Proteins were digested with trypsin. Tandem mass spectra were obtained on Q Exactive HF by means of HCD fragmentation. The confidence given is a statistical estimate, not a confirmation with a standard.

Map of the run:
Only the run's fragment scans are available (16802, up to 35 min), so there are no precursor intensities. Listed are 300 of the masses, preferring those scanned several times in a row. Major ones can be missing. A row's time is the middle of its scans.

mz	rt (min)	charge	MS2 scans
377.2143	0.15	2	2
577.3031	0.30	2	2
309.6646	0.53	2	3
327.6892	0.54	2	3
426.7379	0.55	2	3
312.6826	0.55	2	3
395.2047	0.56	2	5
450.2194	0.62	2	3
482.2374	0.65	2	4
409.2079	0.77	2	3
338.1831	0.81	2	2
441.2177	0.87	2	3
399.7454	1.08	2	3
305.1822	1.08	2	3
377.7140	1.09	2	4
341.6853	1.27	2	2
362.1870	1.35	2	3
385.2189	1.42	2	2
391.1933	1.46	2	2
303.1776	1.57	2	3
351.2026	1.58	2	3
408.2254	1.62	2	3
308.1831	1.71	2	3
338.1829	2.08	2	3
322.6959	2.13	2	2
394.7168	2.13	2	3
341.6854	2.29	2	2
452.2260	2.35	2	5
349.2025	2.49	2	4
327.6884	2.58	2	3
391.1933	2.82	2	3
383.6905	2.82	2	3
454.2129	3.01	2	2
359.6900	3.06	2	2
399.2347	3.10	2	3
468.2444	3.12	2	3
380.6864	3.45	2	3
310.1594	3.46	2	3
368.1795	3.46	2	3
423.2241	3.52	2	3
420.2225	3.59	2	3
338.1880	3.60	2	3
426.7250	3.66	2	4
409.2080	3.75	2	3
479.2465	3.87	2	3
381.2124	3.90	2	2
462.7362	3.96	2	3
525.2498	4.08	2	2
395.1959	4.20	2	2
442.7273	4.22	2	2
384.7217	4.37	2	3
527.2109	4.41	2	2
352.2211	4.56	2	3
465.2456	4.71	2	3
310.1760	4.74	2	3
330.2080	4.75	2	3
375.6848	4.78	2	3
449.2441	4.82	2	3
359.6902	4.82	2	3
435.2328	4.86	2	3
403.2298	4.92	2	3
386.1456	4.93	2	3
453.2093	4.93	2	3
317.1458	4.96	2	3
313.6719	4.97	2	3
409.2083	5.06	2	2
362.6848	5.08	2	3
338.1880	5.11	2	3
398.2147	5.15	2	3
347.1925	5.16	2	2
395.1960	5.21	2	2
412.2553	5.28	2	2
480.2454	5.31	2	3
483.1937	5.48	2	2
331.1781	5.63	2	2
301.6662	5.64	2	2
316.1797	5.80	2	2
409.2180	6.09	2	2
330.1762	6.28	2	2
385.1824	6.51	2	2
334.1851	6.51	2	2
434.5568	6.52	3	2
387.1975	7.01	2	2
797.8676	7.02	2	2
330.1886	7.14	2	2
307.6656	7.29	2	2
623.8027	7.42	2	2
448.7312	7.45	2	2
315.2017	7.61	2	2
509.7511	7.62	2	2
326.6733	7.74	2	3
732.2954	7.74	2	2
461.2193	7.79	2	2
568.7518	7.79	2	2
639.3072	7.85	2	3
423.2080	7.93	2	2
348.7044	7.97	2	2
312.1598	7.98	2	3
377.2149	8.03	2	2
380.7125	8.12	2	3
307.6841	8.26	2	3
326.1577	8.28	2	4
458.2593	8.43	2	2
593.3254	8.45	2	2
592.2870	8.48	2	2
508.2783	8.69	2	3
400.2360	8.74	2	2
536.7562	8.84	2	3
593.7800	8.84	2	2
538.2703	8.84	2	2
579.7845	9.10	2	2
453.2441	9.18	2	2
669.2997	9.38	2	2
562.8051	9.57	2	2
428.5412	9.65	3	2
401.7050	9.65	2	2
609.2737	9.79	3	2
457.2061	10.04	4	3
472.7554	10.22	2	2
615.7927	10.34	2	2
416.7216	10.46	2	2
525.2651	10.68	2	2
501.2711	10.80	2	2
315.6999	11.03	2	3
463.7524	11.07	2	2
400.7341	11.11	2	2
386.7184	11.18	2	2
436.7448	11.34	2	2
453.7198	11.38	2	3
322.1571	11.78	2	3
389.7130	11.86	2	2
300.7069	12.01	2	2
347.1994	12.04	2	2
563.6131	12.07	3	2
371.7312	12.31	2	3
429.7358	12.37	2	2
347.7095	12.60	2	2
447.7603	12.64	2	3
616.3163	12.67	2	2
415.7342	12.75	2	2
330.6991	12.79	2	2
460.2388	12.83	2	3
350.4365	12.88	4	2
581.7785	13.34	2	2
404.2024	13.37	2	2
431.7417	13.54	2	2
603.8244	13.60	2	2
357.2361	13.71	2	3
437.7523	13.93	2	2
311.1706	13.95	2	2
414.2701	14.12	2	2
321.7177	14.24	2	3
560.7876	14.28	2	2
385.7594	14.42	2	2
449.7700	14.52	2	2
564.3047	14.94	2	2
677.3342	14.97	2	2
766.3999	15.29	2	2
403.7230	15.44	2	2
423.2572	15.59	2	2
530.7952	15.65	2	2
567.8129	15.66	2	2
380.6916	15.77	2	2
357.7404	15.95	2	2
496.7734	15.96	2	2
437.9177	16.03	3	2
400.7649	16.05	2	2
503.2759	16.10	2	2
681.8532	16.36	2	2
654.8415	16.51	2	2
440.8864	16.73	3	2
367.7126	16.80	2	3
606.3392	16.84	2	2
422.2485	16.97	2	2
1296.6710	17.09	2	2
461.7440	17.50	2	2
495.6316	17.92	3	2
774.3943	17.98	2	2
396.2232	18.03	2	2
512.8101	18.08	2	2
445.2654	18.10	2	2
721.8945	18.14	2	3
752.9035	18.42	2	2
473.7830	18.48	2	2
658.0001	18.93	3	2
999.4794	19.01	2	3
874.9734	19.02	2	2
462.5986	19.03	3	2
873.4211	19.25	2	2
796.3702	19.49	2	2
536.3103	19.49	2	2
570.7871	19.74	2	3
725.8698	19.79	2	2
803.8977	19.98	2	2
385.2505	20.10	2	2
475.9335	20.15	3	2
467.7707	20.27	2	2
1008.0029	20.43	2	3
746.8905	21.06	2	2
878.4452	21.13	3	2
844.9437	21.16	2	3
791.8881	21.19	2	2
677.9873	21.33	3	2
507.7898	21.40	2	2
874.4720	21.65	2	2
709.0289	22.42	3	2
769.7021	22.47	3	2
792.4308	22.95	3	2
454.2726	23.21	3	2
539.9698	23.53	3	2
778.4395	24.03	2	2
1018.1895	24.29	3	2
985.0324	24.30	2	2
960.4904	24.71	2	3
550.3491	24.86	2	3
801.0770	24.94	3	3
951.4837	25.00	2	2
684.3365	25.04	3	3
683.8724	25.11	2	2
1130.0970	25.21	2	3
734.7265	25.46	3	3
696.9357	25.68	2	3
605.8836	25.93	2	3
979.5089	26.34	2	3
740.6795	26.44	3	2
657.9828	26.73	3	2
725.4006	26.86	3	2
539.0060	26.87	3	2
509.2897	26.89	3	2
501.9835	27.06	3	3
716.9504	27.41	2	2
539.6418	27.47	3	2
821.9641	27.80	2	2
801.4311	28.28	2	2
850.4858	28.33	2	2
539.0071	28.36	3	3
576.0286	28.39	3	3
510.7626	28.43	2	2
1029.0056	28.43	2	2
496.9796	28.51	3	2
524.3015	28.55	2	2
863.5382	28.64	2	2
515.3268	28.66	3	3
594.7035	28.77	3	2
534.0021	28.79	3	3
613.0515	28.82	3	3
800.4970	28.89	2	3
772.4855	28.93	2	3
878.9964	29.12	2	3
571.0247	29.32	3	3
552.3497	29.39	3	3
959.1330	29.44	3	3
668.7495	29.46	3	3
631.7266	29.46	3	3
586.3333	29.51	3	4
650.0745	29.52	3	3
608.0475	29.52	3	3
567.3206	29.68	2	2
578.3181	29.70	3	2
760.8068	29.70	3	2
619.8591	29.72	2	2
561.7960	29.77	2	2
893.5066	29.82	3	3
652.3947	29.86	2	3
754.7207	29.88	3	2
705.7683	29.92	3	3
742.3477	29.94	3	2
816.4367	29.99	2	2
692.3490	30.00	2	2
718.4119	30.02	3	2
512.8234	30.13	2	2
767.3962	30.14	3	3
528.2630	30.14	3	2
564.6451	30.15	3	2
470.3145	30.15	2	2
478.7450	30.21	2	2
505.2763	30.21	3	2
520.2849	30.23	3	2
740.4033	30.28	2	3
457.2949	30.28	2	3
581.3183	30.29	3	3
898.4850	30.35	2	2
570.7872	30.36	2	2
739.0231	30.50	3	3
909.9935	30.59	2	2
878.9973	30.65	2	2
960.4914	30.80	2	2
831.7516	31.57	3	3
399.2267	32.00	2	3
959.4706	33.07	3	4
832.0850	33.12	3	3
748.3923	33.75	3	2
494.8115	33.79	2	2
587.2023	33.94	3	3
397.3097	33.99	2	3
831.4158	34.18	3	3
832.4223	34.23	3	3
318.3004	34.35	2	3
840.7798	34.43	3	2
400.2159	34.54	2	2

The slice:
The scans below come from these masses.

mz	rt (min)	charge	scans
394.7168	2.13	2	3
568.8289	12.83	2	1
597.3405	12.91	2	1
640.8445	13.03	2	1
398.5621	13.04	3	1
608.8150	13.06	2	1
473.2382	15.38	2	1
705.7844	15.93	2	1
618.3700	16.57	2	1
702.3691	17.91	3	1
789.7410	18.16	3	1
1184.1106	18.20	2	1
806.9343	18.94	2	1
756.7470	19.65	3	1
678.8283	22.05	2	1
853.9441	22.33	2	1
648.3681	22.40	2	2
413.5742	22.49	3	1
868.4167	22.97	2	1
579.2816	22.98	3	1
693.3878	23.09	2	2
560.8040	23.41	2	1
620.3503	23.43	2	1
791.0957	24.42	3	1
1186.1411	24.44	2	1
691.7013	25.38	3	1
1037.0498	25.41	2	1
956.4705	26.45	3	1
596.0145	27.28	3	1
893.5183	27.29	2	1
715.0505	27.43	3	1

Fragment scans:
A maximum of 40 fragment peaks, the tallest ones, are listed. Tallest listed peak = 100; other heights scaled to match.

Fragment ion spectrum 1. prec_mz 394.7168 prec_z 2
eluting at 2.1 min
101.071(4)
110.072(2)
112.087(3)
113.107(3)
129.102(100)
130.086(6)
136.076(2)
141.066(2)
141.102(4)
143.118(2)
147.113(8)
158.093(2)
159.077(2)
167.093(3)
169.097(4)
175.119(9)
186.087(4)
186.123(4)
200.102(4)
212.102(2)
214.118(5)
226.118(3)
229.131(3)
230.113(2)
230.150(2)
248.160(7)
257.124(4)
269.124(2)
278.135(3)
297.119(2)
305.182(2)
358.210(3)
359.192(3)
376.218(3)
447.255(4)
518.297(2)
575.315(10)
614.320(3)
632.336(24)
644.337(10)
Likeliest peptide: [Carbamidomethyl]-VGGAAQTK, 85%
Fragment assignments: {"101.071": "immonium Q", "129.102": "a1", "130.086": "y1-NH3", "147.113": "y1", "186.087": "internal GGA", "186.123": "a2", "200.102": "internal AQ", "212.102": "internal QT-H2O", "214.118": "b2", "230.113": "internal QT", "230.150": "y2-H2O", "248.160": "y2", "257.124": "internal GGAA", "358.210": "y3-H2O", "359.192": "y3-NH3", "376.218": "y3", "447.255": "y4", "518.297": "y5", "575.315": "y6", "614.320": "y7-H2O", "632.336": "y7"}

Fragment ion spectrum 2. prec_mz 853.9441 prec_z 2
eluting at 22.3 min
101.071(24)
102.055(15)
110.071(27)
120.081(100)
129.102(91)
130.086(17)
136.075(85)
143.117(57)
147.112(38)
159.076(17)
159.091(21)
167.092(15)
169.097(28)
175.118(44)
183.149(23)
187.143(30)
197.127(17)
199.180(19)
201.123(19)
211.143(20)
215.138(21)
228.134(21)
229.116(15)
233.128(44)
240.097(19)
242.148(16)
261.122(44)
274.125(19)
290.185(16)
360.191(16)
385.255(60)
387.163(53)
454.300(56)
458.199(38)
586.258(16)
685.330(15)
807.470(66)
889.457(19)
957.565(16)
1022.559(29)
Likeliest peptide: [Gln->pyro-Glu]-QQFAQVTNPPIDPLR, 99%
Fragment assignments: {"101.071": "immonium Q", "120.081": "immonium F", "175.118": "y1", "240.097": "b2", "385.255": "y3", "387.163": "b3", "458.199": "b4", "586.258": "b5", "685.330": "b6", "807.470": "y7", "1022.559": "y9"}

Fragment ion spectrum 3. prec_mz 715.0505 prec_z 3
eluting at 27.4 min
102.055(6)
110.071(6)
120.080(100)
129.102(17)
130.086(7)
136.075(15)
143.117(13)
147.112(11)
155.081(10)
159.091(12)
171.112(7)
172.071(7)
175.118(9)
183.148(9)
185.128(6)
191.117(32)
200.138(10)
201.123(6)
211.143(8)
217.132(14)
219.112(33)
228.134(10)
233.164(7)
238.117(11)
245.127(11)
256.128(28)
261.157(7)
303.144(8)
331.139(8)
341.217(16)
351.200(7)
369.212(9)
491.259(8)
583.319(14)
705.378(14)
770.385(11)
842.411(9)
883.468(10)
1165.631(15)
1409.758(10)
Likeliest peptide: AFFPGTLPFPLLHVDTGWK, 90%
Fragment assignments: {"110.071": "immonium H", "120.080": "immonium F", "129.102": "y1-H2O", "130.086": "y1-NH3", "147.112": "y1", "155.081": "internal PG", "159.091": "immonium W", "183.148": "internal LP-CO", "191.117": "a2", "211.143": "internal LP", "217.132": "internal FP-CO", "219.112": "b2", "238.117": "internal PGT-H2O", "245.127": "internal FP", "256.128": "internal PGT", "369.212": "internal PGTL", "491.259": "y4", "583.319": "y10²⁺", "705.378": "y12²⁺", "842.411": "y7", "1165.631": "y10", "1409.758": "y12"}

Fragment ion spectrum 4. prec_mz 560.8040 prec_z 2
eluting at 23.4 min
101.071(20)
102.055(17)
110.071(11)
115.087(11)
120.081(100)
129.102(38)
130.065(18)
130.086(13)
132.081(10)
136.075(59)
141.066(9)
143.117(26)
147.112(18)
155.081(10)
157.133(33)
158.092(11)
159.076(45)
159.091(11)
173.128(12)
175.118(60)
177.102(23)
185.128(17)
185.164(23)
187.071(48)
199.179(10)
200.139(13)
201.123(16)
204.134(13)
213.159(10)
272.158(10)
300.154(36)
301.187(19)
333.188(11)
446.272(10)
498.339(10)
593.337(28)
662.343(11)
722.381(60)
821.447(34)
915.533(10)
Likeliest peptide: DALVEFLSAR, 99%
Fragment assignments: {"102.055": "immonium E", "120.081": "immonium F", "157.133": "internal AL-CO", "158.092": "y1-NH3", "159.076": "a2", "173.128": "internal LS-CO", "175.118": "y1", "185.128": "internal AL", "185.164": "internal LV-CO", "187.071": "b2", "201.123": "internal LS", "213.159": "internal LV", "272.158": "a3", "300.154": "b3", "333.188": "y3", "446.272": "y4", "593.337": "y5", "722.381": "y6", "821.447": "y7"}

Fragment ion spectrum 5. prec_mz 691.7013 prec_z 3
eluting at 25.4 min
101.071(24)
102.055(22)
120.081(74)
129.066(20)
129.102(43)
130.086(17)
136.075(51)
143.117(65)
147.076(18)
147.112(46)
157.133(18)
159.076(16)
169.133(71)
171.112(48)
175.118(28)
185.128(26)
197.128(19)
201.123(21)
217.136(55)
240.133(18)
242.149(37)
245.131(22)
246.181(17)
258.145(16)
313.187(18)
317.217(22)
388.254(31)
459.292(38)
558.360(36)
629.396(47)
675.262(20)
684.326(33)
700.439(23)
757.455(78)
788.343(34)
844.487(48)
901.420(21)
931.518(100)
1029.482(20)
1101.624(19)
Likeliest peptide: LMDEEGILAGISSGAAVAAAVK, 99%
Fragment assignments: {"101.071": "internal AG-CO", "102.055": "immonium E", "129.066": "internal AG", "129.102": "y1-H2O", "130.086": "y1-NH3", "143.117": "internal GI-CO", "147.112": "y1", "157.133": "internal LA-CO", "171.112": "internal GI", "185.128": "internal LA", "201.123": "internal IS", "217.136": "a2", "240.133": "internal GIS-H2O", "242.149": "internal LAG", "245.131": "b2", "246.181": "y2", "258.145": "internal GIS", "313.187": "internal AAVA", "317.217": "y3", "388.254": "y4", "459.292": "y5", "558.360": "y6", "629.396": "y7", "675.262": "b6", "700.439": "y8", "757.455": "y9", "788.343": "b7", "844.487": "y10", "931.518": "y11", "1029.482": "b10", "1101.624": "y13"}

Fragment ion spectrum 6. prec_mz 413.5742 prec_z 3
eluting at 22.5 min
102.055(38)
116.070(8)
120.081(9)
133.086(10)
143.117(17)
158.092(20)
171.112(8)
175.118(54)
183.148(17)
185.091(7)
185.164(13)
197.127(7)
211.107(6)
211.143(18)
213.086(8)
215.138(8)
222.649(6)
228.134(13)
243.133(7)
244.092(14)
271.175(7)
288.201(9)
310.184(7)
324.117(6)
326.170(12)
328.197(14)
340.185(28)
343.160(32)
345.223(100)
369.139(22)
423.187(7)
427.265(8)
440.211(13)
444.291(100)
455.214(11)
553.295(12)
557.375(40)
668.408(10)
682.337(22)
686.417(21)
Likeliest peptide: VQDPLEIVGLR, 99%
Fragment assignments: {"102.055": "immonium E", "143.117": "internal GL-CO", "158.092": "y1-NH3", "171.112": "internal GL", "175.118": "y1", "183.148": "internal PL-CO", "185.091": "internal DP-CO", "211.107": "b2-NH3", "211.143": "internal PL", "213.086": "internal DP", "215.138": "internal LE-CO", "222.649": "y4²⁺", "228.134": "b2", "243.133": "internal LE", "244.092": "internal QD", "271.175": "y2-NH3", "288.201": "y2", "326.170": "internal DPL", "328.197": "y3-NH3", "340.185": "internal PLE", "343.160": "b3", "345.223": "y3", "423.187": "b4-NH3", "427.265": "y4-NH3", "440.211": "b4", "444.291": "y4", "455.214": "internal DPLE", "553.295": "b5", "557.375": "y5", "668.408": "y6-H2O", "682.337": "b6", "686.417": "y6"}

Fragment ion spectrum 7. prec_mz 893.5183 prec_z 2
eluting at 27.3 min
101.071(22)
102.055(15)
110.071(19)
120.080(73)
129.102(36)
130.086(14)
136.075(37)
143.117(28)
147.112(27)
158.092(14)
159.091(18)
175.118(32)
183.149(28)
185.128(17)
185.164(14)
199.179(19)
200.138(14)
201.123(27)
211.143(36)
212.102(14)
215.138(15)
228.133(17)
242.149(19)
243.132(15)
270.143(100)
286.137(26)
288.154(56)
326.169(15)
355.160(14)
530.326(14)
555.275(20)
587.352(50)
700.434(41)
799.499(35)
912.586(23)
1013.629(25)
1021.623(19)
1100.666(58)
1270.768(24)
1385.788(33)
Likeliest peptide: SSIIDGLSTLVIGGNLVK, 99%
Fragment assignments: {"129.102": "y1-H2O", "130.086": "y1-NH3", "147.112": "y1", "200.138": "internal NL-CO", "201.123": "internal SI", "215.138": "internal TL", "228.133": "internal NL", "270.143": "b3-H2O", "286.137": "internal IDG", "288.154": "b3", "530.326": "y5", "555.275": "b6-H2O", "587.352": "y6", "700.434": "y7", "799.499": "y8", "912.586": "y9", "1013.629": "y10", "1100.666": "y11", "1270.768": "y13", "1385.788": "y14"}

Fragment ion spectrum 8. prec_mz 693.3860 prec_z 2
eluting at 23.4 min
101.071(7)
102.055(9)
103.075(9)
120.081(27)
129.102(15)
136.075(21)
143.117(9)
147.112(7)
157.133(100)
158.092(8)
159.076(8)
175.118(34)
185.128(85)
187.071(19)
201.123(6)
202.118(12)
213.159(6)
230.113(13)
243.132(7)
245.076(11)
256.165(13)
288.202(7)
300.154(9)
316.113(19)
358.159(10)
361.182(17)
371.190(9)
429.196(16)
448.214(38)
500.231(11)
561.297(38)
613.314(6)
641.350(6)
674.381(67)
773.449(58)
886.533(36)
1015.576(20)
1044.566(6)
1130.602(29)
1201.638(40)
Likeliest peptide: ALADELVLLSGER, 99%
Fragment assignments: {"102.055": "immonium E", "157.133": "a2", "158.092": "y1-NH3", "159.076": "internal AD-CO", "175.118": "y1", "185.128": "b2", "187.071": "internal AD", "201.123": "internal LS", "213.159": "internal LV", "243.132": "internal EL", "245.076": "internal DE", "256.165": "b3", "300.154": "internal LAD", "316.113": "internal ADE", "358.159": "internal DEL", "361.182": "y3", "371.190": "b4", "429.196": "internal LADE", "448.214": "y4", "500.231": "b5", "561.297": "y5", "613.314": "b6", "674.381": "y6", "773.449": "y7", "886.533": "y8", "1015.576": "y9", "1130.602": "y10", "1201.638": "y11"}

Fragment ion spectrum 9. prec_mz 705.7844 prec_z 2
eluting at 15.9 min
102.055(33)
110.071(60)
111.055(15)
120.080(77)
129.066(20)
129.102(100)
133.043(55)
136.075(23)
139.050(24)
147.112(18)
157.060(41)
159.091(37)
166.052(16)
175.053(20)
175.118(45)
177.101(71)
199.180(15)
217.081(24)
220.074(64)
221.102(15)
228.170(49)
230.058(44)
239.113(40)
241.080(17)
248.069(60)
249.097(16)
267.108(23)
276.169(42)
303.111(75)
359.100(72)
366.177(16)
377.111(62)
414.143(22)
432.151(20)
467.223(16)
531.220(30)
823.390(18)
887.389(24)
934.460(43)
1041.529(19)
Likeliest peptide: C[Carbamidomethyl]SEFGDAIVEHM[Oxidation], 99%
Fragment assignments: {"102.055": "immonium E", "110.071": "immonium H", "120.080": "immonium F", "133.043": "a1", "166.052": "y1", "217.081": "internal SE", "220.074": "a2", "230.058": "b2-H2O", "239.113": "y2-CH4SO", "248.069": "b2", "249.097": "internal EH-H2O", "267.108": "internal EH", "303.111": "y2", "359.100": "b3-H2O", "366.177": "internal VEH", "377.111": "b3", "414.143": "y3-H2O", "432.151": "y3", "467.223": "y4-CH4SO", "531.220": "y4", "823.390": "y8-CH4SO", "887.389": "y8"}

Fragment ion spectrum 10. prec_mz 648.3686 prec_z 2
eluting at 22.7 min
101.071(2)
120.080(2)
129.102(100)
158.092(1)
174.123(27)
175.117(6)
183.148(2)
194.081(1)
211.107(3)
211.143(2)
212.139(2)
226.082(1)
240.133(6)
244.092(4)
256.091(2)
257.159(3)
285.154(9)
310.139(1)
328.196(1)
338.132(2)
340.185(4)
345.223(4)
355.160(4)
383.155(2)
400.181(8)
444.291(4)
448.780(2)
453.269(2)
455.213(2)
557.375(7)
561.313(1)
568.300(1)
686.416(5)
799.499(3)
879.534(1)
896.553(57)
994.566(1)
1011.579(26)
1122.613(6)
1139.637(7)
Against scan 6, this peptide measures about 57.02 Da heavier. Recurring here: that scan's y1, y3, y4, y5 and y6. Shifted by that mass: scan 6's b2 to 285.154, b3 to 400.181.
Likeliest peptide: [Carbamidomethyl]-VQDPLEIVGLR, 85%
Fragment assignments: {"101.071": "immonium Q", "129.102": "a1", "158.092": "y1-NH3", "175.117": "y1", "183.148": "internal PL-CO", "211.143": "internal PL", "244.092": "internal QD", "257.159": "a2", "285.154": "b2", "328.196": "y3-NH3", "340.185": "internal PLE", "345.223": "y3", "383.155": "b3-NH3", "400.181": "b3", "444.291": "y4", "448.780": "y8²⁺", "453.269": "internal PLEI", "455.213": "internal DPLE", "557.375": "y5", "561.313": "y10-H2O²⁺", "686.416": "y6", "799.499": "y7", "879.534": "y8-NH3", "896.553": "y8", "1011.579": "y9", "1122.613": "y10-NH3", "1139.637": "y10"}

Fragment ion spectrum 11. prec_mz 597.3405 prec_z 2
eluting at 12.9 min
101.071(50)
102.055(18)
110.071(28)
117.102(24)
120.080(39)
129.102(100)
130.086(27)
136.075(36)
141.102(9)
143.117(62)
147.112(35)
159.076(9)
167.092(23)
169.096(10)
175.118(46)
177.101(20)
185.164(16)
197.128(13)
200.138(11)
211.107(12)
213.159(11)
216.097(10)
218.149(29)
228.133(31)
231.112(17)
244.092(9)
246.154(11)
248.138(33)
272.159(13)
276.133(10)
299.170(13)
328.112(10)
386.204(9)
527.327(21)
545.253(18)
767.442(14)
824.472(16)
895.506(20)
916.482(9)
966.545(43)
Likeliest peptide: NLASTPRVHAK, 85%
Fragment assignments: {"110.071": "immonium H", "129.102": "y1-H2O", "130.086": "y1-NH3", "147.112": "y1", "200.138": "a2", "211.107": "b2-NH3", "218.149": "y2", "228.133": "b2", "272.159": "internal LAS", "299.170": "b3", "386.204": "b4", "895.506": "y8", "966.545": "y9"}

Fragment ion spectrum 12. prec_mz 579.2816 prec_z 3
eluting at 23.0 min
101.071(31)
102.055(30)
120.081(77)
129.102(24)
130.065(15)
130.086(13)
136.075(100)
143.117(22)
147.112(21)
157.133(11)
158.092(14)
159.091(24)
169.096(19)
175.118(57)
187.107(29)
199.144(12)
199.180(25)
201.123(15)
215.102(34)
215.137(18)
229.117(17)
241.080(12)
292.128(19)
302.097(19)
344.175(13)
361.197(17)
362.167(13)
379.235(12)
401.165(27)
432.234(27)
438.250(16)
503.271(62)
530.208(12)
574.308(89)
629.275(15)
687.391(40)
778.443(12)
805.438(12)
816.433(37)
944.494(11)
Likeliest peptide: VDADVEYQELAAAWR, 99%
Fragment assignments: {"101.071": "immonium Q", "102.055": "immonium E", "136.075": "immonium Y", "158.092": "y1-NH3", "159.091": "immonium W", "175.118": "y1", "187.107": "a2", "201.123": "internal VE-CO", "215.102": "b2", "229.117": "internal VE", "292.128": "internal YQ", "302.097": "internal DAD", "361.197": "y2", "401.165": "b4", "432.234": "y3", "503.271": "y4", "574.308": "y5", "629.275": "b6", "687.391": "y6", "816.433": "y7", "944.494": "y8"}

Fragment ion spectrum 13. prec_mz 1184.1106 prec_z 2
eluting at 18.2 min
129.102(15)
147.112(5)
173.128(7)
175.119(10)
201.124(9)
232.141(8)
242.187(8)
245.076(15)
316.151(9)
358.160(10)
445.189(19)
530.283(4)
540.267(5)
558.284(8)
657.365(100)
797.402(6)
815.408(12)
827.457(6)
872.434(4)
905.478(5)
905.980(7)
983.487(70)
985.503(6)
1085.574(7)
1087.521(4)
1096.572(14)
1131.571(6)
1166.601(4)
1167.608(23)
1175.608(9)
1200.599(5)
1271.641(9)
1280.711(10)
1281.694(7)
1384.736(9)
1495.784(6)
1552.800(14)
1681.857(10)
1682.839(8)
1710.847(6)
Likeliest peptide: SLDELKEGSQIALPNDPTNLGR, 99%
Fragment assignments: {"173.128": "a2", "175.119": "y1", "201.124": "b2", "232.141": "y2", "242.187": "internal LK", "245.076": "internal DE", "316.151": "b3", "358.160": "internal LDE", "445.189": "b4", "530.283": "a5", "540.267": "b5-H2O", "558.284": "b5", "657.365": "y6", "797.402": "b7-H2O", "815.408": "b7", "872.434": "b8", "905.478": "y17²⁺", "905.980": "y17²⁺+i", "983.487": "y9", "1087.521": "b10", "1096.572": "y10", "1131.571": "y21-H2O²⁺", "1167.608": "y11", "1175.608": "p-NH3²⁺", "1200.599": "b11", "1271.641": "b12", "1280.711": "y12", "1384.736": "b13", "1495.784": "y14", "1552.800": "y15", "1681.857": "y16", "1710.847": "b16"}

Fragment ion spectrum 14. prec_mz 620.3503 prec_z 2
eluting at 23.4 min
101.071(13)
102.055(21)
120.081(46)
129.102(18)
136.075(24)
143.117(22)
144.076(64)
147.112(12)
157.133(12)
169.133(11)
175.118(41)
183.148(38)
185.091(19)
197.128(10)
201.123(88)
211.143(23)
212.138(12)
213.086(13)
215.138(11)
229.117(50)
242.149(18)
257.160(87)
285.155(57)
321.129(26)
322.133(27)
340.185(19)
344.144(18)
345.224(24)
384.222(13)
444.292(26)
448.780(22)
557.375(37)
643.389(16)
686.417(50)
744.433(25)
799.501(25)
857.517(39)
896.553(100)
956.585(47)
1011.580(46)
Compared with scan 6, this peptide measures about 0.99 Da heavier. Shared peaks include that scan's y1, y3, y4, y5 and y6. Shifted by that mass: scan 6's b2 to 229.117, b3 to 344.144.
Likeliest peptide: VQ[Deamidated]DPLEIVGLR, 98%
Fragment assignments: {"102.055": "immonium E", "175.118": "y1", "183.148": "internal PL-CO", "185.091": "internal DP-CO", "201.123": "a2", "211.143": "internal PL", "213.086": "internal DP", "229.117": "b2", "340.185": "internal PLE", "344.144": "b3", "345.224": "y3", "444.292": "y4", "448.780": "y8²⁺", "557.375": "y5", "686.417": "y6", "799.501": "y7", "896.553": "y8", "1011.580": "y9"}

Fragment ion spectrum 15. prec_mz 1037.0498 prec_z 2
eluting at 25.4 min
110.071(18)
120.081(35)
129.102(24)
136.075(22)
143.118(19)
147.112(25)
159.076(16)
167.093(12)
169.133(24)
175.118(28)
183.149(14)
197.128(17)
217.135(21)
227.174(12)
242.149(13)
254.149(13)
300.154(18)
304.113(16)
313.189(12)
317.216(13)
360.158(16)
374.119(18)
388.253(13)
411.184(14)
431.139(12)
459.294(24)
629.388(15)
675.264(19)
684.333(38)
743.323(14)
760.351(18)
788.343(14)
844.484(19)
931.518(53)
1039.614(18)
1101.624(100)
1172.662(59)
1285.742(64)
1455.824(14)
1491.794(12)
Same neutral mass as scan 5, at another charge and at about the same time. Recurring here: scan 5's y1, y3, y4, y5, y7, y10, y11 and y13.
Likeliest peptide: LMDEEGILAGISSGAAVAAAVK, 99%
Fragment assignments: {"129.102": "y1-H2O", "147.112": "y1", "217.135": "a2", "227.174": "internal IL", "242.149": "internal LAG", "300.154": "internal EGI", "317.216": "y3", "360.158": "b3", "374.119": "internal DEE", "388.253": "y4", "431.139": "internal DEEG", "459.294": "y5", "629.388": "y7", "675.264": "b6", "760.351": "a7", "788.343": "b7", "844.484": "y10", "931.518": "y11", "1101.624": "y13", "1172.662": "y14", "1285.742": "y15"}

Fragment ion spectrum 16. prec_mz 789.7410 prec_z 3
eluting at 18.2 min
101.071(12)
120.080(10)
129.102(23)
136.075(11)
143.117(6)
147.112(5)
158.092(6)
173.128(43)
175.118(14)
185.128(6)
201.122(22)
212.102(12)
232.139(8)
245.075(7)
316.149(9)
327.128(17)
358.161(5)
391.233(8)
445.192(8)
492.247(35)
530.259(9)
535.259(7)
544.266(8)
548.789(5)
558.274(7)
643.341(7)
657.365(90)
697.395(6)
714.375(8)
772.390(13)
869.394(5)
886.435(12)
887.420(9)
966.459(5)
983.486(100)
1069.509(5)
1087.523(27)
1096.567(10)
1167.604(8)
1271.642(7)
The same neutral mass as scan 13, in a different charge state and at about the same time. Recurring here: that scan's b10, b12, y1, y2, y6, y9, y10 and y11.
Likeliest peptide: SLDELKEGSQIALPNDPTNLGR, 99%
Fragment assignments: {"101.071": "immonium Q", "158.092": "y1-NH3", "173.128": "a2", "175.118": "y1", "185.128": "internal IA", "201.122": "b2", "212.102": "internal PN", "232.139": "y2", "245.075": "internal DE", "316.149": "b3", "327.128": "internal PND", "358.161": "internal LDE", "445.192": "b4", "492.247": "y9²⁺", "535.259": "b10-H2O²⁺", "544.266": "b10²⁺", "548.789": "y10²⁺", "558.274": "b5", "657.365": "y6", "772.390": "y7", "886.435": "y8", "966.459": "y9-NH3", "983.486": "y9", "1069.509": "b10-H2O", "1087.523": "b10", "1096.567": "y10", "1167.604": "y11", "1271.642": "b12"}

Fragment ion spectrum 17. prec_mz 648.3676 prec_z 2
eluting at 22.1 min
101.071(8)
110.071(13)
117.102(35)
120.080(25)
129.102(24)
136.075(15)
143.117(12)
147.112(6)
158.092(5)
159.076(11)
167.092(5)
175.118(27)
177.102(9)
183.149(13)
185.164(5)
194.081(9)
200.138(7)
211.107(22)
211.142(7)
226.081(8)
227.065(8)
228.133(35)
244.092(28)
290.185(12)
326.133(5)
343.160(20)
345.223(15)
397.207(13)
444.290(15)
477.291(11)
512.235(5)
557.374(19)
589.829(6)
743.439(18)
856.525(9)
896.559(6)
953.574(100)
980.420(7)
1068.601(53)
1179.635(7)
The same precursor as scan 10. A modification may sit on another residue here, which would move the fragments between the two sites. The peaks in common include that scan's y1, y3, y4 and y5.
Likeliest peptide: VQDPLE[Carbamidomethyl]IVGLR, 90%
Fragment assignments: {"101.071": "immonium Q", "158.092": "y1-NH3", "175.118": "y1", "183.149": "internal PL-CO", "200.138": "a2", "211.107": "b2-NH3", "211.142": "internal PL", "228.133": "b2", "244.092": "internal QD", "326.133": "b3-NH3", "343.160": "b3", "345.223": "y3", "397.207": "internal PLE[Carbamidomethyl]", "444.290": "y4", "477.291": "y8²⁺", "512.235": "internal DPLE[Carbamidomethyl]", "557.374": "y5", "589.829": "y10-H2O²⁺", "743.439": "y6", "856.525": "y7", "953.574": "y8", "1068.601": "y9", "1179.635": "y10-NH3"}

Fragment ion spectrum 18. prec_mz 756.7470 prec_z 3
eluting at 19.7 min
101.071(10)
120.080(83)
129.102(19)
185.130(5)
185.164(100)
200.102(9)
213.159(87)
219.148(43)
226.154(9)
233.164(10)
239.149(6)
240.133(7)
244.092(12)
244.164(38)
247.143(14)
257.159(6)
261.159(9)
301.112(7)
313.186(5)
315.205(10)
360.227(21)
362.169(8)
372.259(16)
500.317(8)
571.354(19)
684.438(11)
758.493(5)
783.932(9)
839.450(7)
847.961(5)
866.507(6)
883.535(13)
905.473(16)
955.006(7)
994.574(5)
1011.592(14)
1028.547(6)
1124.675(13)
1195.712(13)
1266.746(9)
Likeliest peptide: VLFVDQGNEAALQQALAQKPK, 99%
Fragment assignments: {"101.071": "immonium Q", "120.080": "immonium F", "129.102": "y1-H2O", "185.130": "internal AL", "185.164": "a2", "200.102": "internal QA", "213.159": "b2", "219.148": "internal FV-CO", "226.154": "y2-H2O", "233.164": "internal LF-CO", "244.092": "internal DQ", "244.164": "y2", "247.143": "internal FV", "257.159": "internal QK", "261.159": "internal LF", "301.112": "internal DQG", "313.186": "internal ALQ", "360.227": "b3", "362.169": "internal FVD", "372.259": "y3", "500.317": "y4", "571.354": "y5", "684.438": "y6", "783.932": "y15²⁺", "839.450": "y16-NH3²⁺", "847.961": "y16²⁺", "866.507": "y8-NH3", "883.535": "y8", "905.473": "y17²⁺", "955.006": "y18²⁺", "1011.592": "y9", "1028.547": "y19²⁺", "1124.675": "y10", "1195.712": "y11", "1266.746": "y12"}

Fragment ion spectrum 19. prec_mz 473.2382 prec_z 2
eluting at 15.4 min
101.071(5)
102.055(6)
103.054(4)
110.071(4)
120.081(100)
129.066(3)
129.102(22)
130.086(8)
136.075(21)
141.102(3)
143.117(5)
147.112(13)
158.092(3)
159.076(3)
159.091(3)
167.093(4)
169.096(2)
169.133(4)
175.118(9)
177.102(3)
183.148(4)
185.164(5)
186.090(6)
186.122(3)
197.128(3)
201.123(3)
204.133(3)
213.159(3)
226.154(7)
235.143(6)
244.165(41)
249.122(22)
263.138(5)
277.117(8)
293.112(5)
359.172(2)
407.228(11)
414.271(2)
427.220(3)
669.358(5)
Likeliest peptide: FEYVYPK, 98%
Fragment assignments: {"102.055": "immonium E", "120.081": "immonium F", "129.102": "y1-H2O", "130.086": "y1-NH3", "136.075": "immonium Y", "147.112": "y1", "226.154": "y2-H2O", "235.143": "internal YV-CO", "244.165": "y2", "249.122": "a2", "263.138": "internal YV", "277.117": "b2", "293.112": "internal EY", "407.228": "y3", "669.358": "y5"}

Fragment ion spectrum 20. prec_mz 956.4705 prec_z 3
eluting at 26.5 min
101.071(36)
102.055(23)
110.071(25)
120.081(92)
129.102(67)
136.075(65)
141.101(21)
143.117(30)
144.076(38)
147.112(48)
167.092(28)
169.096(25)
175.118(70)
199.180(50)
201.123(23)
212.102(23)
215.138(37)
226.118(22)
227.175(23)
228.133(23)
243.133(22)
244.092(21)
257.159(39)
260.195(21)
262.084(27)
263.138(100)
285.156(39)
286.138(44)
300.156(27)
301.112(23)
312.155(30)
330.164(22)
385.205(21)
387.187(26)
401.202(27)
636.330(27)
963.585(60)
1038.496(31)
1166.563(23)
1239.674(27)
Likeliest peptide: ITDAVNSVLGDVIADM[Oxidation]AQDTSVNDFIK, 90%
Fragment assignments: {"101.071": "immonium Q", "120.081": "immonium F", "129.102": "y1-H2O", "147.112": "y1", "215.138": "b2", "260.195": "y2", "285.156": "internal AVN", "286.138": "internal DAV", "300.156": "internal IAD", "312.155": "b3-H2O", "330.164": "b3", "385.205": "internal VLGD", "387.187": "internal TDAV", "401.202": "b4", "636.330": "y5", "1038.496": "y9", "1166.563": "y10"}

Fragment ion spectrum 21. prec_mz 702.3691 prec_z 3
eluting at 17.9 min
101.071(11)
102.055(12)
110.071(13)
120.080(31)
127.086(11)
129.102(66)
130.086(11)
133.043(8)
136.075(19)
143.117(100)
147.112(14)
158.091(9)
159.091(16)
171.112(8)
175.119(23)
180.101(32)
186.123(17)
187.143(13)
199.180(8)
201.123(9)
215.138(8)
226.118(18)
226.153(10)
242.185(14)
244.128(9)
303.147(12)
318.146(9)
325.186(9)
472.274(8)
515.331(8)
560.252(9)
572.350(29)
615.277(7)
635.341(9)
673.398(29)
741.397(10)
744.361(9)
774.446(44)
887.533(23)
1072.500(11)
Likeliest peptide: [Carbamidomethyl]-LM[Oxidation]DSIGKGDEVLTTGGLIGR, 40%
Fragment assignments: {"102.055": "immonium E", "143.117": "a1", "158.091": "y1-NH3", "171.112": "b1", "175.119": "y1", "186.123": "internal GK", "187.143": "internal LT-CO", "201.123": "internal SI", "215.138": "internal LT", "318.146": "b2", "515.331": "y5", "560.252": "b10²⁺", "572.350": "y6", "615.277": "b5-H2O", "635.341": "y13-H2O²⁺", "673.398": "y7", "774.446": "y8", "887.533": "y9"}

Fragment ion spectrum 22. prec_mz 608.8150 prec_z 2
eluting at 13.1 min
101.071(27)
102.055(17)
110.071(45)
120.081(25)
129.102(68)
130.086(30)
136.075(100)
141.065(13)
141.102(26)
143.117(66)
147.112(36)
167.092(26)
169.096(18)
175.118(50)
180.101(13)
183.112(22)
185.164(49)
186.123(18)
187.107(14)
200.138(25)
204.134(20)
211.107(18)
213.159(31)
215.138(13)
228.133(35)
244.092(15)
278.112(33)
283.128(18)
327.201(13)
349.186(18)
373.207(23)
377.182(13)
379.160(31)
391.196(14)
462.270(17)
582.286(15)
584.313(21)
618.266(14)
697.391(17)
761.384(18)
Likeliest peptide: LNEVLM[Oxidation]QPEK, 90%
Fragment assignments: {"101.071": "immonium Q", "102.055": "immonium E", "129.102": "y1-H2O", "130.086": "y1-NH3", "147.112": "y1", "200.138": "a2", "211.107": "b2-NH3", "228.133": "b2", "373.207": "y3", "697.391": "y6-CH4SO", "761.384": "y6"}

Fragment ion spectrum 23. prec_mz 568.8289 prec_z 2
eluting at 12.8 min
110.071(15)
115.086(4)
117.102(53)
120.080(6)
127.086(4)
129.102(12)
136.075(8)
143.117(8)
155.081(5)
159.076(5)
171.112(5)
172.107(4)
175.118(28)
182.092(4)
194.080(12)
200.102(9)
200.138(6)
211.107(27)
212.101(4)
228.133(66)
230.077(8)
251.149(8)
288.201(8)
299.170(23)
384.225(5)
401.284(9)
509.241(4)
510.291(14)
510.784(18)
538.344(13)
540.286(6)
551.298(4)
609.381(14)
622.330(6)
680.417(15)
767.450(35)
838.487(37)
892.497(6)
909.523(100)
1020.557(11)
Likeliest peptide: VQAASAAHLLR, 99%
Fragment assignments: {"110.071": "immonium H", "159.076": "internal AS", "172.107": "internal QA-CO", "175.118": "y1", "200.102": "internal QA", "200.138": "a2", "211.107": "b2-NH3", "228.133": "b2", "251.149": "internal HL", "288.201": "y2", "299.170": "b3", "384.225": "y7²⁺", "401.284": "y3", "510.291": "y10-H2O²⁺", "510.784": "y10-NH3²⁺", "538.344": "y4", "609.381": "y5", "680.417": "y6", "767.450": "y7", "838.487": "y8", "892.497": "y9-NH3", "909.523": "y9", "1020.557": "y10-NH3"}

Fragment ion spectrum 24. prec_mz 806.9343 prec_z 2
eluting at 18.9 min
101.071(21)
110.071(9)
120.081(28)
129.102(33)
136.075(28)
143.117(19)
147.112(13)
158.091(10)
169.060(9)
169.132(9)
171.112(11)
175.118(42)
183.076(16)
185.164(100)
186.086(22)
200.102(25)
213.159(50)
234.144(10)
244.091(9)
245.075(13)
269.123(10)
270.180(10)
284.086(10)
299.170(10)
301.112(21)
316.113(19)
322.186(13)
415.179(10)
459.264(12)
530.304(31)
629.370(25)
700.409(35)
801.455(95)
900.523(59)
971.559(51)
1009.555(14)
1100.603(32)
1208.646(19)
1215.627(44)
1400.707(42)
Likeliest peptide: VIGQDEAVTAVANAVR, 99%
Fragment assignments: {"101.071": "immonium Q", "143.117": "internal IG-CO", "158.091": "y1-NH3", "171.112": "internal IG", "175.118": "y1", "185.164": "a2", "186.086": "internal GQ", "213.159": "b2", "244.091": "internal QD", "245.075": "internal DE", "270.180": "b3", "299.170": "internal IGQ", "301.112": "internal GQD", "316.113": "internal DEA", "415.179": "internal DEAV", "459.264": "y4", "530.304": "y5", "629.370": "y6", "700.409": "y7", "801.455": "y8", "900.523": "y9", "971.559": "y10", "1100.603": "y11", "1215.627": "y12", "1400.707": "y14"}

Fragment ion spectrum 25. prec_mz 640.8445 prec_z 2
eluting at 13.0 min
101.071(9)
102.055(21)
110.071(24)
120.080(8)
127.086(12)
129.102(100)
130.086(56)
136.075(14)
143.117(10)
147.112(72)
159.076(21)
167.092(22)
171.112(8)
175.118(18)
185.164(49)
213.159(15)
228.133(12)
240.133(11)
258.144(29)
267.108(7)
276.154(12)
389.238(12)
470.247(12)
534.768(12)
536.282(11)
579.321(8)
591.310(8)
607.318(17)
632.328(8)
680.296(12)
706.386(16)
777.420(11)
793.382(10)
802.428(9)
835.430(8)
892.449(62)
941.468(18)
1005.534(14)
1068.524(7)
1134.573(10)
Likeliest peptide: VIEH[Carbamidomethyl]AVADLEK, 70%
Fragment assignments: {"102.055": "immonium E", "110.071": "immonium H", "129.102": "y1-H2O", "130.086": "y1-NH3", "143.117": "internal AV-CO", "147.112": "y1", "171.112": "internal AV", "185.164": "a2", "213.159": "b2", "258.144": "y2-H2O", "276.154": "y2", "389.238": "y3", "470.247": "y8²⁺", "534.768": "y9²⁺", "536.282": "b4", "579.321": "a5", "591.310": "y10²⁺", "607.318": "b5", "632.328": "p-NH3²⁺", "706.386": "b6", "777.420": "b7", "892.449": "b8", "1005.534": "b9", "1068.524": "y9", "1134.573": "b10"}

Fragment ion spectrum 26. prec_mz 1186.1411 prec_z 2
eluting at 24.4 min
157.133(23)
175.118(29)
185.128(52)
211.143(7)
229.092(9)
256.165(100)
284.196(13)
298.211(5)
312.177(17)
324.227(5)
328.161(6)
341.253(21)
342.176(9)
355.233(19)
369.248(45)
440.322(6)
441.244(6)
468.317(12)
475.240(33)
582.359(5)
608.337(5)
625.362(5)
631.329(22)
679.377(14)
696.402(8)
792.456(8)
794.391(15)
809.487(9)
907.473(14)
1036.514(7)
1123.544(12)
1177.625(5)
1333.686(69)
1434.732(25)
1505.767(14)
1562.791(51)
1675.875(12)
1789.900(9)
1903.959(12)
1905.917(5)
Likeliest peptide: AIALVNNLGATPLSELYGVYHR, 99%
Fragment assignments: {"157.133": "a2", "175.118": "y1", "185.128": "b2", "211.143": "internal PL", "229.092": "internal NN", "256.165": "b3", "284.196": "internal ALV", "298.211": "internal IAL", "312.177": "y2", "328.161": "internal VNN", "341.253": "a4", "342.176": "internal NNL", "369.248": "b4", "440.322": "a5", "441.244": "internal LVNN", "468.317": "b5", "475.240": "y3", "582.359": "b6", "631.329": "y5", "679.377": "b7-NH3", "696.402": "b7", "792.456": "b8-NH3", "794.391": "y6", "809.487": "b8", "907.473": "y7", "1036.514": "y8", "1123.544": "y9", "1177.625": "p-NH3²⁺", "1333.686": "y11", "1434.732": "y12", "1505.767": "y13", "1562.791": "y14", "1675.875": "y15", "1903.959": "y17"}

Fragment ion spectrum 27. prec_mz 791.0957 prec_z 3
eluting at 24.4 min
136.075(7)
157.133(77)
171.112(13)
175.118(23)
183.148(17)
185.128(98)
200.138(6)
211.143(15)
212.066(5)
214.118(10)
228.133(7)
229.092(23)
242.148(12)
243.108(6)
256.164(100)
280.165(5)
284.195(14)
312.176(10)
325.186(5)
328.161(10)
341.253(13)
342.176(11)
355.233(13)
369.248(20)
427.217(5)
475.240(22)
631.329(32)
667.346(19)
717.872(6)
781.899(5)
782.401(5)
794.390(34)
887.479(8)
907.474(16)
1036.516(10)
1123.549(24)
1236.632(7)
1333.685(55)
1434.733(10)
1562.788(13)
The same neutral mass as scan 26, at another charge and at about the same time. Recurring here: scan 26's y5, y6, y7, y8, y9, y11, y12 and y14.
Likeliest peptide: AIALVNNLGATPLSELYGVYHR, 99%
Fragment assignments: {"136.075": "immonium Y", "157.133": "a2", "171.112": "internal LG", "175.118": "y1", "183.148": "internal PL-CO", "185.128": "b2", "200.138": "internal NL-CO", "211.143": "internal PL", "214.118": "internal VN", "228.133": "internal NL", "229.092": "internal NN", "242.148": "internal LGA", "256.164": "b3", "284.195": "internal ALV", "312.176": "y2", "328.161": "internal VNN", "341.253": "a4", "342.176": "internal NNL", "369.248": "b4", "427.217": "internal PLSE", "475.240": "y3", "631.329": "y5", "667.346": "y11²⁺", "717.872": "y12²⁺", "781.899": "y14²⁺", "782.401": "y14²⁺+i", "794.390": "y6", "907.474": "y7", "1036.516": "y8", "1123.549": "y9", "1236.632": "y10", "1333.685": "y11", "1434.733": "y12", "1562.788": "y14"}

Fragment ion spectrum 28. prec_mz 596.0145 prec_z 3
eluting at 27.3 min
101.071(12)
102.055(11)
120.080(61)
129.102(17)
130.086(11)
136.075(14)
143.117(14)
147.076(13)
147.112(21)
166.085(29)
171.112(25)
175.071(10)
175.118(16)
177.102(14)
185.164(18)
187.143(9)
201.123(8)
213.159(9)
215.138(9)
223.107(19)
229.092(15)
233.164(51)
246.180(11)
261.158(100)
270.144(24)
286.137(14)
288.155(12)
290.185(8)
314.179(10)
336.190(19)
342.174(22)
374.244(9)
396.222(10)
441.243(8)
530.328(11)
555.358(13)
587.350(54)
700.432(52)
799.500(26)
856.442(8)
Same neutral mass as scan 7, at another charge and at about the same time. The peaks in common include that scan's b3, y1, y5, y6, y7 and y8.
Likeliest peptide: SSIIDGLSTLVIGGNLVK, 90%
Fragment assignments: {"129.102": "y1-H2O", "130.086": "y1-NH3", "147.076": "a2", "147.112": "y1", "175.071": "b2", "229.092": "internal GGN", "246.180": "y2", "270.144": "b3-H2O", "286.137": "internal IDG", "288.155": "b3", "342.174": "internal IGGN", "530.328": "y5", "587.350": "y6", "700.432": "y7", "799.500": "y8", "856.442": "b9-H2O"}

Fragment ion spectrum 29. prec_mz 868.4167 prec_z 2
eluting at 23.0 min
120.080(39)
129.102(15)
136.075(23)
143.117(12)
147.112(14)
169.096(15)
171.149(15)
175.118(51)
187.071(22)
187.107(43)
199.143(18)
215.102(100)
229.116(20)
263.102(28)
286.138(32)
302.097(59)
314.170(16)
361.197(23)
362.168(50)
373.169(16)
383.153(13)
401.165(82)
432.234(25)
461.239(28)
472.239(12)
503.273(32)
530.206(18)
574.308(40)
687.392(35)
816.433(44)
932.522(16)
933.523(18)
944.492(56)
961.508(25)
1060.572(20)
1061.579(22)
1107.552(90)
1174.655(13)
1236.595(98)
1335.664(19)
Same neutral mass as scan 12, in a different charge state and at about the same time. Shared peaks include scan 12's y1, y2, y3, y4, y5, y6, y7 and y8.
Likeliest peptide: VDADVEYQELAAAWR, 99%
Fragment assignments: {"136.075": "immonium Y", "175.118": "y1", "187.071": "internal DA", "187.107": "a2", "215.102": "b2", "229.116": "internal VE", "286.138": "b3", "302.097": "internal DAD", "314.170": "internal ELA", "361.197": "y2", "373.169": "a4", "383.153": "b4-H2O", "401.165": "b4", "432.234": "y3", "503.273": "y4", "574.308": "y5", "687.392": "y6", "816.433": "y7", "944.492": "y8", "1107.552": "y9", "1236.595": "y10", "1335.664": "y11"}

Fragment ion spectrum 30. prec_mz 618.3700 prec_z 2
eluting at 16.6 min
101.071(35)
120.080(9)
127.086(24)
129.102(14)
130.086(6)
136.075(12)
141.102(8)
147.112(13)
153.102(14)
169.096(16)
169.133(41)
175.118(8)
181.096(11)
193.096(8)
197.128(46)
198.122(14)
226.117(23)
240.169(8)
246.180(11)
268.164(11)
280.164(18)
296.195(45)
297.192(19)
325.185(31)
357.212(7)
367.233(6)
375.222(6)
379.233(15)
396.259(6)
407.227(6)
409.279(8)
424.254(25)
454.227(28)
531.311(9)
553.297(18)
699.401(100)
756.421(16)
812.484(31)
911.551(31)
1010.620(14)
Likeliest peptide: [Carbamidomethyl]-APVVIPAGVEVK, 60%
Fragment assignments: {"101.071": "a1", "129.102": "y1-H2O", "130.086": "y1-NH3", "141.102": "internal PA-CO", "147.112": "y1", "169.096": "internal PA", "169.133": "internal PV-CO", "197.128": "internal PV", "198.122": "a2", "226.117": "b2", "246.180": "y2", "296.195": "internal PVV", "297.192": "a3", "325.185": "b3", "357.212": "y3-H2O", "375.222": "y3", "396.259": "a4", "409.279": "internal PVVI", "424.254": "b4", "454.227": "internal PAGVE", "531.311": "y5", "553.297": "internal PAGVEV", "699.401": "y7", "812.484": "y8", "911.551": "y9", "1010.620": "y10"}

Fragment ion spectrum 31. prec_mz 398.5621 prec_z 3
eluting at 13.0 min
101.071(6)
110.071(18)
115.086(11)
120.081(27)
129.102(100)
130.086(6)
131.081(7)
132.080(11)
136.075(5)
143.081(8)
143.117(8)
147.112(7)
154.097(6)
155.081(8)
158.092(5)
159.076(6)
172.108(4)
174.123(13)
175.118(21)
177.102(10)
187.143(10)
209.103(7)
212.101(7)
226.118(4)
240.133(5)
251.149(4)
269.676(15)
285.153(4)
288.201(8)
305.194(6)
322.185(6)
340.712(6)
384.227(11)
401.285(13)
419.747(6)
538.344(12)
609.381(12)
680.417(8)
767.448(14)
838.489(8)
Compared with scan 23, the neutral mass is about 57.02 Da heavier. Shared peaks include scan 23's y2, y3, y4, y5, y6, y7, y7²⁺ and y8. Shifted by that mass: scan 23's b2 to 285.153.
Likeliest peptide: [Carbamidomethyl]-VQAASAAHLLR, 75%
Fragment assignments: {"101.071": "immonium Q", "110.071": "immonium H", "115.086": "internal AA-CO", "129.102": "a1", "131.081": "internal AS-CO", "143.081": "internal AA", "158.092": "y1-NH3", "159.076": "internal AS", "175.118": "y1", "209.103": "internal AH", "251.149": "internal HL", "269.676": "y4²⁺", "285.153": "b2", "288.201": "y2", "305.194": "y5²⁺", "322.185": "internal AHL", "340.712": "y6²⁺", "384.227": "y7²⁺", "401.285": "y3", "419.747": "y8²⁺", "538.344": "y4", "609.381": "y5", "680.417": "y6", "767.448": "y7", "838.489": "y8"}

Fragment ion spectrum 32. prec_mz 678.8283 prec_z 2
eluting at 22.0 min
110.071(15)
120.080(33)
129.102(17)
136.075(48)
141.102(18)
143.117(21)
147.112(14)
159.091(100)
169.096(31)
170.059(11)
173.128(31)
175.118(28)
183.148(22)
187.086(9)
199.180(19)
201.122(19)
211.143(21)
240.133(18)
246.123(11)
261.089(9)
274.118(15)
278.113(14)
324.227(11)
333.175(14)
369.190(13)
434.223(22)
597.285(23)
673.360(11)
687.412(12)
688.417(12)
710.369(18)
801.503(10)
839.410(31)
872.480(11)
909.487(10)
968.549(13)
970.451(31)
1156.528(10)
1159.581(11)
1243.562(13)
Likeliest peptide: ISWMEIYTGEK, 99%
Fragment assignments: {"129.102": "y1-H2O", "136.075": "immonium Y", "147.112": "y1", "159.091": "immonium W", "173.128": "a2", "201.122": "b2", "246.123": "internal SW-CO", "261.089": "internal ME", "274.118": "internal SW", "333.175": "y3", "369.190": "b3-H2O", "434.223": "y4", "597.285": "y5", "710.369": "y6", "839.410": "y7", "970.451": "y8", "1156.528": "y9", "1243.562": "y10"}

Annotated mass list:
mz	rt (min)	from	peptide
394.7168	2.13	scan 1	[Carbamidomethyl]-VGGAAQTK
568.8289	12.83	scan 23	VQAASAAHLLR
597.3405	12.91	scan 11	NLASTPRVHAK
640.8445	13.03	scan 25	VIEH[Carbamidomethyl]AVADLEK (uncertain)
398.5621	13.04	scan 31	[Carbamidomethyl]-VQAASAAHLLR (uncertain)
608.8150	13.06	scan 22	LNEVLM[Oxidation]QPEK
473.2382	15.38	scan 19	FEYVYPK
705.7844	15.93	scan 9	C[Carbamidomethyl]SEFGDAIVEHM[Oxidation]
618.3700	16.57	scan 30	[Carbamidomethyl]-APVVIPAGVEVK (uncertain)
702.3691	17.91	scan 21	[Carbamidomethyl]-LM[Oxidation]DSIGKGDEVLTTGGLIGR (only a guess)
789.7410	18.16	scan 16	SLDELKEGSQIALPNDPTNLGR
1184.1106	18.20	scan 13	SLDELKEGSQIALPNDPTNLGR
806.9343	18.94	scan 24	VIGQDEAVTAVANAVR
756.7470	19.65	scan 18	VLFVDQGNEAALQQALAQKPK
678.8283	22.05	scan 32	ISWMEIYTGEK
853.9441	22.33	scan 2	[Gln->pyro-Glu]-QQFAQVTNPPIDPLR
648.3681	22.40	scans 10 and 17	VQDPLE[Carbamidomethyl]IVGLR
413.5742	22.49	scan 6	VQDPLEIVGLR
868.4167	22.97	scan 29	VDADVEYQELAAAWR
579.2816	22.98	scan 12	VDADVEYQELAAAWR
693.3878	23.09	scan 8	ALADELVLLSGER
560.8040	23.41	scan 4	DALVEFLSAR
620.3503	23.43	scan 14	VQ[Deamidated]DPLEIVGLR
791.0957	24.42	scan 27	AIALVNNLGATPLSELYGVYHR
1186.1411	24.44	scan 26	AIALVNNLGATPLSELYGVYHR
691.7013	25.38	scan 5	LMDEEGILAGISSGAAVAAAVK
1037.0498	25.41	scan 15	LMDEEGILAGISSGAAVAAAVK
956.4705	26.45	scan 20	ITDAVNSVLGDVIADM[Oxidation]AQDTSVNDFIK
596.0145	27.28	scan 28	SSIIDGLSTLVIGGNLVK
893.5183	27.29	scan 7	SSIIDGLSTLVIGGNLVK
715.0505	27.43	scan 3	AFFPGTLPFPLLHVDTGWK